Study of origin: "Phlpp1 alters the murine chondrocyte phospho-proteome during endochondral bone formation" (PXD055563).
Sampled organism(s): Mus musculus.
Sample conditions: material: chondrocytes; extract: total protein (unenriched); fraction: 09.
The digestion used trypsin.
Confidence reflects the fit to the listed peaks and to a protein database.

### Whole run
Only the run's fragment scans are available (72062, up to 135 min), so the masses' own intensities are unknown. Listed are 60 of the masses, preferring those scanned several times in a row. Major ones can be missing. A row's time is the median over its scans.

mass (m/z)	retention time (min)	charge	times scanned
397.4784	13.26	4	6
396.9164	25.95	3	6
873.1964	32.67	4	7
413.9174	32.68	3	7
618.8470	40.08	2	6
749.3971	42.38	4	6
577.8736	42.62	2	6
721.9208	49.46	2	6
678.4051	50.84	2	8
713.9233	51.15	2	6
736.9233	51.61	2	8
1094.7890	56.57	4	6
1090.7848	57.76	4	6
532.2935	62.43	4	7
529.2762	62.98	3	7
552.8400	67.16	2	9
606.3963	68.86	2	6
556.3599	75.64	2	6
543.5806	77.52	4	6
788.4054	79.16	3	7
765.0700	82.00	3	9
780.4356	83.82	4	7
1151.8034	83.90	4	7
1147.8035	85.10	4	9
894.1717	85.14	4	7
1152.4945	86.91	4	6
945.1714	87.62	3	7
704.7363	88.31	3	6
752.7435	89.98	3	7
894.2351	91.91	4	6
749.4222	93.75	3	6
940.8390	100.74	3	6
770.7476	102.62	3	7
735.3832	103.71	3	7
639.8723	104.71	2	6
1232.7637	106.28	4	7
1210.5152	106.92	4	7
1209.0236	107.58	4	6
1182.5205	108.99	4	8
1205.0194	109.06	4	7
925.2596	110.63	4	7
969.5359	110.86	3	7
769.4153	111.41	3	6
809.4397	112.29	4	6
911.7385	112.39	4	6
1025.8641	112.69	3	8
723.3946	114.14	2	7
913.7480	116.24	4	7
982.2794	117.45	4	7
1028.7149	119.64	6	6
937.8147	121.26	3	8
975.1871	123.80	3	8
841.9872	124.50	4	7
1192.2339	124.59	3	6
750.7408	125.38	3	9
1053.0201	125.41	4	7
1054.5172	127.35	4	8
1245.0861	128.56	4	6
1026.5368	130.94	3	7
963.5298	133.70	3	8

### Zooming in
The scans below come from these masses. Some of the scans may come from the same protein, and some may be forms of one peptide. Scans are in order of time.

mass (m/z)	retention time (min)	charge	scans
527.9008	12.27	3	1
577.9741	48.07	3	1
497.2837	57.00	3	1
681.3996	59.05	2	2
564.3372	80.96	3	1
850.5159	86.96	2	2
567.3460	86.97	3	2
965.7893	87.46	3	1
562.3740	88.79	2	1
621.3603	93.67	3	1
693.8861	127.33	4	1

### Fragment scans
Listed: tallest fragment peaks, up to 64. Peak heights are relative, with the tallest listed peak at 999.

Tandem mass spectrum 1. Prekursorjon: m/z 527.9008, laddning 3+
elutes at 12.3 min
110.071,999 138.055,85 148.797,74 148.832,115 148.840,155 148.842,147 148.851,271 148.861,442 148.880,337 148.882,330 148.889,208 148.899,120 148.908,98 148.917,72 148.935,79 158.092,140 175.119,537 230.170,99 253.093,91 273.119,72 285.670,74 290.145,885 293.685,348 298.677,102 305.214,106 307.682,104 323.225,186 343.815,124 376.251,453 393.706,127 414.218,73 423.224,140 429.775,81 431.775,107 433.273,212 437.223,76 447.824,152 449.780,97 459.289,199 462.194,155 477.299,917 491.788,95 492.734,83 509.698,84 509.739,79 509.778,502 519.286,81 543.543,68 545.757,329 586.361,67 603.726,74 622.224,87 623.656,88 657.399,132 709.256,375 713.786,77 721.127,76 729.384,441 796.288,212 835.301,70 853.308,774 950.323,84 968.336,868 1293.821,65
Peptide: [+304.2071]-ATHDGSSC[+57.0215]GDDR
How sure: 0.99
Protein: Lysosome-associated membrane glycoprotein 2 (Lamp2, P17047)
Fragment ions:
110.07	immonium H
477.30	b(2)
290.15	y(2)
968.34	y(9)
853.31	y(8)
175.12	y(1)
376.25	b(1)
729.38	b(4)
709.26	y(6)
796.29	y(7)
459.29	b(2)-H2O
462.19	y(4)
158.09	y(1)-NH3
393.71	b(5)(2+)
305.21	tag ion
307.68	b(3)(2+)
298.68	b(3)-H2O(2+)
253.09	internal HD
622.22	y(5)
950.32	y(9)-H2O
437.22	b(6)(2+)
603.73	y(11)(2+)
273.12	y(2)-NH3
835.30	y(8)-H2O
586.36	a(3)

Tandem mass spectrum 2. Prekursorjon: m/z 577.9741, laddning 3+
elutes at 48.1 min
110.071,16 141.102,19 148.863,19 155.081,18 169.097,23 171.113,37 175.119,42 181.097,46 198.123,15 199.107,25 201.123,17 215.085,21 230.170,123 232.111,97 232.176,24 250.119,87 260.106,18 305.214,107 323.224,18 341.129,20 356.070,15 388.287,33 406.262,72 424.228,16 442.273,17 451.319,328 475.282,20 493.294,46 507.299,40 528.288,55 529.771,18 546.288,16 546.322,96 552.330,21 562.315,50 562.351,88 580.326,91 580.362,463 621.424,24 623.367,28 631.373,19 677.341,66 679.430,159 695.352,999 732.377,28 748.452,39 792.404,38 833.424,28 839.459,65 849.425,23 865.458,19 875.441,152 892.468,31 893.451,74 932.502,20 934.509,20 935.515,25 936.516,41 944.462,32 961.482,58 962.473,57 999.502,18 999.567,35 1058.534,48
Peptide: [+304.2071]-TSSDPTC[+57.0215]VEK[+304.2071]
How sure: 0.99
Protein: Exportin-1 (Xpo1, Q6P5F9)
Fragment ions:
695.35	b(4)
580.36	y(2)
451.32	y(1)
679.43	y(3)
875.44	b(6)-H2O
305.21	tag ion
232.11	internal C[+57.0215]V-CO
580.33	b(3)
562.35	y(2)-H2O
893.45	b(6)
406.26	b(1)
677.34	b(4)-H2O
839.46	y(4)
562.32	b(3)-H2O
493.29	b(2)
181.10	internal PT-H2O
792.40	b(5)
171.11	internal PT-CO
199.11	internal PT
552.33	a(3)
475.28	b(2)-H2O
865.46	a(6)
260.11	internal C[+57.0215]V

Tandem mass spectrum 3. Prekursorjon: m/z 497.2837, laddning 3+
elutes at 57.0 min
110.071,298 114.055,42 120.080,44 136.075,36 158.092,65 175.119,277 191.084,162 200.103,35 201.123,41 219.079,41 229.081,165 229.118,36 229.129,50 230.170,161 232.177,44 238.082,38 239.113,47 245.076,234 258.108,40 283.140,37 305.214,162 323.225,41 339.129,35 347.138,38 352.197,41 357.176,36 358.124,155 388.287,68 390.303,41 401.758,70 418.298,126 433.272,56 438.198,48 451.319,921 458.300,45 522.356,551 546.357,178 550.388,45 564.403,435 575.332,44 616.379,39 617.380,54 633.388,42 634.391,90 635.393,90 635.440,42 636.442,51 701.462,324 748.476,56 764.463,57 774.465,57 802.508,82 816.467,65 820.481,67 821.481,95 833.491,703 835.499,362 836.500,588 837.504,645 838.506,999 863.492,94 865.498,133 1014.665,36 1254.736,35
Peptide: M[+15.9949]AQEVLTHLK[+304.2071]
How sure: 0.99
Protein: Exportin-1 (Xpo1, Q6P5F9)
Fragment ions:
451.32	y(1)
564.40	y(2)
701.46	y(3)
110.07	immonium H
191.08	a(2)
305.21	tag ion
802.51	y(4)
401.76	y(4)(2+)
458.30	y(5)(2+)
352.20	internal LTH
219.08	b(2)
347.14	b(3)
283.14	b(3)-CH4SO
357.18	internal QEV
1014.67	y(6)
1254.74	y(8)-NH3

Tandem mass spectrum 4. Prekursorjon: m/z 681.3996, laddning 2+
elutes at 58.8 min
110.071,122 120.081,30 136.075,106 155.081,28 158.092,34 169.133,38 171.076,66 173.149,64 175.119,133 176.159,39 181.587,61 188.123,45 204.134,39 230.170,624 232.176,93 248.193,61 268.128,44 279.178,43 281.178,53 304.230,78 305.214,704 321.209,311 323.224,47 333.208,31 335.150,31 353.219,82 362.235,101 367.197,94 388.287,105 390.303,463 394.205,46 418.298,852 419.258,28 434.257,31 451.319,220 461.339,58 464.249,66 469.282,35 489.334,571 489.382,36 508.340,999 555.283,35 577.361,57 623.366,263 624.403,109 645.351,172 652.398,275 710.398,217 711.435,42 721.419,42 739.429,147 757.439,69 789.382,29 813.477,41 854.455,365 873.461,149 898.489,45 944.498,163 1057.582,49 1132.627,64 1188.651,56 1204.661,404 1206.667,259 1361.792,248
Peptide: [+304.2071]-LAYSN[+0.9840]GK[+304.2071]
How sure: 0.99
Protein: Exportin-1 (Xpo1, Q6P5F9)
Fragment ions:
508.34	y(2)
418.30	b(1)
305.21	tag ion
489.33	b(2)
390.30	a(1)
854.46	b(5)
652.40	b(3)
623.37	y(3)
1361.79	parent
451.32	y(1)
710.40	y(4)
944.50	y(6)
873.46	y(5)
739.43	b(4)
624.40	a(3)
136.08	immonium Y
461.34	a(2)
711.44	a(4)
721.42	b(4)-H2O

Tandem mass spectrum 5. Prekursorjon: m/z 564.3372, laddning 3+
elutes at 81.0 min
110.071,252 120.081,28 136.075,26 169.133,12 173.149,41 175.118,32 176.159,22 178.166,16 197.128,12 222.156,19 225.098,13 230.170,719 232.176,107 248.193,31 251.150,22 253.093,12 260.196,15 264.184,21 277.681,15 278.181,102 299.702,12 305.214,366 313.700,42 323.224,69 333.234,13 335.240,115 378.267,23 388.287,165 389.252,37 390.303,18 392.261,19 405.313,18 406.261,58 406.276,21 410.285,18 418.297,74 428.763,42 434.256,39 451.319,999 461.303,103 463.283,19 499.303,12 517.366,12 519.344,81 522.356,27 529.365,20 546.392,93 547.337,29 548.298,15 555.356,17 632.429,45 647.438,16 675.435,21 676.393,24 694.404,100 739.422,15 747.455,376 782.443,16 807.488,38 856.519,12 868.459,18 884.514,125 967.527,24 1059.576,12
Peptide: [+304.2071]-TLLDHLENK[+304.2071]
How sure: 0.99
Protein: UDP-glucose:glycoprotein glucosyltransferase 1 (Uggt2, E9Q4X2)
Fragment ions:
451.32	y(1)
747.46	b(4)
305.21	tag ion
110.07	immonium H
884.51	b(5)
694.40	y(3)
519.34	b(2)
406.26	b(1)
632.43	b(3)
807.49	y(4)
676.39	y(3)-H2O
378.27	a(1)
251.15	internal HL
225.10	internal DH-CO
499.30	b(6)(2+)
253.09	internal DH
1059.58	y(6)
856.52	a(5)

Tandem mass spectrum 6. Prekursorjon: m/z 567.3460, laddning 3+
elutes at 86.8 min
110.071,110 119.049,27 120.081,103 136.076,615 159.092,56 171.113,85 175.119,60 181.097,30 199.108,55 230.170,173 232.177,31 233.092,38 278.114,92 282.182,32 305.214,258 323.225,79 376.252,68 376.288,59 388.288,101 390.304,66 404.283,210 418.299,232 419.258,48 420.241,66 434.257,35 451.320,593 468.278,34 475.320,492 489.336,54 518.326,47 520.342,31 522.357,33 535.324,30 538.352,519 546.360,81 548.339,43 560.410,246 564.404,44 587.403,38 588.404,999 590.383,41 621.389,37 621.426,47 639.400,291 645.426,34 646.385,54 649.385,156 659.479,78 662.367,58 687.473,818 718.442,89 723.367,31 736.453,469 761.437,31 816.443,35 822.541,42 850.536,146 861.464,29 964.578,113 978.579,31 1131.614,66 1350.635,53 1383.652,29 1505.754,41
Peptide: [+304.2071]-LGIVYNPTSK[+304.2071]
How sure: 0.99
Protein: UDP-glucose:glycoprotein glucosyltransferase 1 (Uggt2, E9Q4X2)
Fragment ions:
588.40	b(3)
687.47	b(4)
136.08	immonium Y
451.32	y(1)
538.35	y(2)
475.32	b(2)
736.45	y(4)
639.40	y(3)
305.21	tag ion
560.41	a(3)
418.30	b(1)
850.54	b(5)
964.58	b(6)
278.11	internal YN
718.44	y(4)-H2O
171.11	internal GI
659.48	a(4)
390.30	a(1)
199.11	internal PT
822.54	a(5)
621.39	y(3)-H2O
520.34	y(2)-H2O
181.10	internal PT-H2O

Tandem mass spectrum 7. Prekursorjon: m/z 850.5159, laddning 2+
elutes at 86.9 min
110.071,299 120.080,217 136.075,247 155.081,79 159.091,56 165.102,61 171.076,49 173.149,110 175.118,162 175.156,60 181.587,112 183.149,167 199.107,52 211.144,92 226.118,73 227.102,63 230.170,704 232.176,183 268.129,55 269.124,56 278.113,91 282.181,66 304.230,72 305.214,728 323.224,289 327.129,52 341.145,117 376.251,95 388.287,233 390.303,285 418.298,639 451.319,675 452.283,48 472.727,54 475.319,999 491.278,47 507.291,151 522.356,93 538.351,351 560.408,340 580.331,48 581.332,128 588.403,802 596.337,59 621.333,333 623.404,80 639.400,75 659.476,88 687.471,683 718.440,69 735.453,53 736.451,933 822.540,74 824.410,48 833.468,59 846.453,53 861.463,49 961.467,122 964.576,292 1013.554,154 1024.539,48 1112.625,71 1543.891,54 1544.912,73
Same neutral mass as scan 6, at another charge and at about the same time. The peaks in common include that scan's b(2), b(3), b(4), b(6), y(1), y(2), y(3) and y(4).
Peptide: [+304.2071]-LGIVYNPTSK[+304.2071]
How sure: 0.99
Protein: UDP-glucose:glycoprotein glucosyltransferase 1 (Uggt2, E9Q4X2)
Fragment ions:
475.32	b(2)
736.45	y(4)
588.40	b(3)
305.21	tag ion
687.47	b(4)
451.32	y(1)
418.30	b(1)
538.35	y(2)
560.41	a(3)
964.58	b(6)
390.30	a(1)
136.08	immonium Y
1013.55	y(6)
278.11	internal YN
659.48	a(4)
639.40	y(3)
1112.63	y(7)
718.44	y(4)-H2O
833.47	y(5)-NH3
199.11	internal PT

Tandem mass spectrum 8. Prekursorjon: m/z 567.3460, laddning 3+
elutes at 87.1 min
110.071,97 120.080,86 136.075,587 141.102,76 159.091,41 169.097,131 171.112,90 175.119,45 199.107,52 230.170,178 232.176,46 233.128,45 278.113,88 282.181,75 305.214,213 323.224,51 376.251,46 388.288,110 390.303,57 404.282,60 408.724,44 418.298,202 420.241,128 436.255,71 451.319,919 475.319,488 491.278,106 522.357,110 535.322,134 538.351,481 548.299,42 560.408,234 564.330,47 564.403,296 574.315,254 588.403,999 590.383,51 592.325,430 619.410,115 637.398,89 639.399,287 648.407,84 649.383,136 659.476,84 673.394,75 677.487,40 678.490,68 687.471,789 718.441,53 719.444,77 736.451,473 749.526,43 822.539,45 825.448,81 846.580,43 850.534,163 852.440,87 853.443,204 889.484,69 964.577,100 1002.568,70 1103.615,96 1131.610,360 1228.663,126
The same precursor as scan 6 and at about the same time. The peaks in common include scan 6's b(3), b(4), b(5), b(6), y(1), y(2), y(3) and y(4).
Peptide: [+304.2071]-LGIVYNPTSK[+304.2071]
How sure: 0.99
Protein: UDP-glucose:glycoprotein glucosyltransferase 1 (Uggt2, E9Q4X2)
Fragment ions:
588.40	b(3)
451.32	y(1)
687.47	b(4)
136.08	immonium Y
475.32	b(2)
538.35	y(2)
736.45	y(4)
639.40	y(3)
560.41	a(3)
305.21	tag ion
418.30	b(1)
850.53	b(5)
964.58	b(6)
171.11	internal GI
278.11	internal YN
659.48	a(4)
390.30	a(1)
718.44	y(4)-H2O
199.11	internal PT
822.54	a(5)
548.30	y(7)-NH3(2+)

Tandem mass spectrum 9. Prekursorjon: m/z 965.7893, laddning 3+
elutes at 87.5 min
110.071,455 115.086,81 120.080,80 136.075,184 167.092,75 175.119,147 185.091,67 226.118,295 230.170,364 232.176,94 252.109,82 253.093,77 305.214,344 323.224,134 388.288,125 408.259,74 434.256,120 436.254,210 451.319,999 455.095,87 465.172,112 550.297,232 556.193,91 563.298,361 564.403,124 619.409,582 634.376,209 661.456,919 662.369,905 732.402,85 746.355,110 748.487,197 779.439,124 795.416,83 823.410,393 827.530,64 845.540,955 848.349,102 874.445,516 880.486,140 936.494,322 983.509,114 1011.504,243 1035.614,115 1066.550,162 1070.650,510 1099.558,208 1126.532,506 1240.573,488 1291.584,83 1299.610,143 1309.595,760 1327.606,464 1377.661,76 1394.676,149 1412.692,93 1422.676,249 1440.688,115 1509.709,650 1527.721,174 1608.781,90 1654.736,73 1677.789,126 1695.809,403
Peptide: [+304.2071]-MNLC[+57.0215]LYC[+57.0215]GN[+0.9840]GGHFADTC[+57.0215]PAK[+304.2071]
How sure: 0.90
Protein: Retrotransposon-derived protein PEG10 (Peg10, Q7TN75)
Fragment ions:
451.32	y(1)
619.41	y(3)
110.07	immonium H
823.41	b(4)
305.21	tag ion
936.49	b(5)
550.30	b(2)
436.25	b(1)
1099.56	b(6)
136.08	immonium Y
1066.55	y(7)
880.49	y(5)
779.44	y(4)
795.42	a(4)
252.11	internal GGH
120.08	immonium F
408.26	a(1)

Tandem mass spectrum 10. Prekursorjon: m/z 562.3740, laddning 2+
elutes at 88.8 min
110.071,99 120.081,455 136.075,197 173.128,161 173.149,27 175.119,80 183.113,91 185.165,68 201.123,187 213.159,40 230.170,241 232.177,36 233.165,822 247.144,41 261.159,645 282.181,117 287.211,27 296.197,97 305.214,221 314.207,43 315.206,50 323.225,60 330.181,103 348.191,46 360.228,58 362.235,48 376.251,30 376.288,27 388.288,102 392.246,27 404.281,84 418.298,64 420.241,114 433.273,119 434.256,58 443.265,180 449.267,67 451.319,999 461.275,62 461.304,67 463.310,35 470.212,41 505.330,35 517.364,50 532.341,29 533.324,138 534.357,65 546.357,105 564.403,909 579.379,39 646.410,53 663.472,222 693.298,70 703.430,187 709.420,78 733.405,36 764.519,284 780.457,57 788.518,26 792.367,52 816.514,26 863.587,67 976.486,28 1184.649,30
Peptide: FLVTVIK[+304.2071]
How sure: 0.98
Protein: Exportin-1 (Xpo1, Q6P5F9)
Fragment ions:
451.32	y(1)
564.40	y(2)
233.17	a(2)
261.16	b(2)
120.08	immonium F
764.52	y(4)
663.47	y(3)
305.21	tag ion
201.12	internal VT
443.27	b(4)-H2O
173.13	internal VT-CO
296.20	internal LVT-H2O
183.11	internal VT-H2O
185.17	internal LV-CO
863.59	y(5)
461.28	b(4)
360.23	b(3)
314.21	internal LVT
213.16	internal LV

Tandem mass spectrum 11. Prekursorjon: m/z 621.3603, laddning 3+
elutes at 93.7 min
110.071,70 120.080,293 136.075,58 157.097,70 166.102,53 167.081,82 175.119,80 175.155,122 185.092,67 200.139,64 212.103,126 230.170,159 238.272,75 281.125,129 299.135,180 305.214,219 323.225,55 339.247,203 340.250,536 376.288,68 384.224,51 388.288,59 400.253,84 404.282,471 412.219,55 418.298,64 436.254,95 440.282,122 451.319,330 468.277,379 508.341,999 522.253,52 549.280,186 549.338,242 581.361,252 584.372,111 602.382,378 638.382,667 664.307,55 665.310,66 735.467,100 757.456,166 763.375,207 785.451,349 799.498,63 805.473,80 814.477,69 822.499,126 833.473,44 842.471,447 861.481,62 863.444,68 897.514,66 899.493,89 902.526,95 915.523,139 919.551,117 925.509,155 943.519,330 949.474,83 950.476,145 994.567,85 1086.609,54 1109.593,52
Peptide: [+304.2071]-YLGFGTPSNLGK[+304.2071]
How sure: 0.99
Protein: ATP-dependent clpX-like chaperone, mitochondrial (Clpx, Q9JHS4)
Fragment ions:
508.34	y(2)
638.38	b(3)
842.47	b(5)
468.28	b(1)
785.45	b(4)
451.32	y(1)
943.52	b(6)
120.08	immonium F
581.36	b(2)
305.21	tag ion
299.14	internal PSN
757.46	a(4)
925.51	b(6)-H2O
915.52	a(6)
281.13	internal PSN-H2O
822.50	y(5)
440.28	a(1)
919.55	y(6)
735.47	y(4)
902.53	y(6)-NH3
167.08	internal PS-H2O
805.47	y(5)-NH3
157.10	internal PS-CO
814.48	a(5)
185.09	internal PS
136.08	immonium Y
412.22	internal PSNL
1109.59	b(8)-H2O
Likely also present: [+304.2071]-VPTPNVSVVDLTC[+57.0215]R, 3+, precursor 621.01. Ions: y(1) 175.12, y(4) 549.28, b(3) 602.38, y(5) 664.31, y(6) 763.38, y(8) 949.47

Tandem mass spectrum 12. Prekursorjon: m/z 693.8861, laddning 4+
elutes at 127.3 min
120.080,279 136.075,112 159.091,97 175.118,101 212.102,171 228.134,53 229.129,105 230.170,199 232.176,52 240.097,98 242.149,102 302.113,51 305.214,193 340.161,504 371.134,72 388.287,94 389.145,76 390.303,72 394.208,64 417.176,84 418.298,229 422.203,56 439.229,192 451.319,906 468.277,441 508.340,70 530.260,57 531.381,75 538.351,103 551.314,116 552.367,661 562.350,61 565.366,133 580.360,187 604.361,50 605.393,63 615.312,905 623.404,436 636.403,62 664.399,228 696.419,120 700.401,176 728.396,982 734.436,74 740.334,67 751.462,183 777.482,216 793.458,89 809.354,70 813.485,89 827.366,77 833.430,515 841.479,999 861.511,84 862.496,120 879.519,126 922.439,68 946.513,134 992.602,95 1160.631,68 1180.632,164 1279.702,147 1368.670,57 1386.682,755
Peptide: [+304.2071]-YM[+15.9949]LLPNQVWDSIIQQATK[+304.2071]
How sure: 0.99
Protein: Exportin-1 (Xpo1, Q6P5F9)
Fragment ions:
841.48	b(4)
728.40	b(3)
451.32	y(1)
615.31	b(2)
552.37	y(2)
340.16	internal PNQ
468.28	b(1)
623.40	y(3)
664.40	b(3)-CH4SO
777.48	b(4)-CH4SO
305.21	tag ion
439.23	internal PNQV
751.46	y(4)
700.40	a(3)
212.10	internal PN
1180.63	b(7)
1279.70	b(8)
879.52	y(5)
862.50	y(5)-NH3
551.31	b(2)-CH4SO
136.08	immonium Y
242.15	internal IQ
159.09	immonium W
992.60	y(6)
813.49	a(4)
861.51	y(5)-H2O
389.15	internal WDS
734.44	y(4)-NH3
371.13	internal WDS-H2O
740.33	internal PNQVWD
605.39	y(3)-H2O
228.13	internal QV
302.11	internal WD

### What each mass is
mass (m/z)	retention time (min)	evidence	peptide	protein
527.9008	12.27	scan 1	[+304.2071]-ATHDGSSC[+57.0215]GDDR	Lamp2
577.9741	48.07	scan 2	[+304.2071]-TSSDPTC[+57.0215]VEK[+304.2071]	Xpo1
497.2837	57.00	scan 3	M[+15.9949]AQEVLTHLK[+304.2071]	Xpo1
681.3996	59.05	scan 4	[+304.2071]-LAYSN[+0.9840]GK[+304.2071]	Xpo1
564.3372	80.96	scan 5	[+304.2071]-TLLDHLENK[+304.2071]	Uggt2
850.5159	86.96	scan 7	[+304.2071]-LGIVYNPTSK[+304.2071]	Uggt2
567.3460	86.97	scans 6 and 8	[+304.2071]-LGIVYNPTSK[+304.2071]	Uggt2
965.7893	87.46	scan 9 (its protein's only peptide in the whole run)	[+304.2071]-MNLC[+57.0215]LYC[+57.0215]GN[+0.9840]GGHFADTC[+57.0215]PAK[+304.2071]	Peg10 (rests on one peptide)
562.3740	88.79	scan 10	FLVTVIK[+304.2071]	Xpo1
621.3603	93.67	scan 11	[+304.2071]-YLGFGTPSNLGK[+304.2071]	Clpx
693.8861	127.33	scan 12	[+304.2071]-YM[+15.9949]LLPNQVWDSIIQQATK[+304.2071]	Xpo1

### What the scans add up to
- Scans 2, 3, 4, 10 and 12: 5 peptides of Exportin-1 (Xpo1, Q6P5F9). These scans cover residues 45-54, 113-122, 306-312, 516-522 and 657-674 of its 1071 residues.
- Scans 5, 6, 7 and 8: 2 peptides of UDP-glucose:glycoprotein glucosyltransferase 1 (Uggt2, E9Q4X2). These scans cover residues 762-771 and 1485-1493 of its 1504 residues.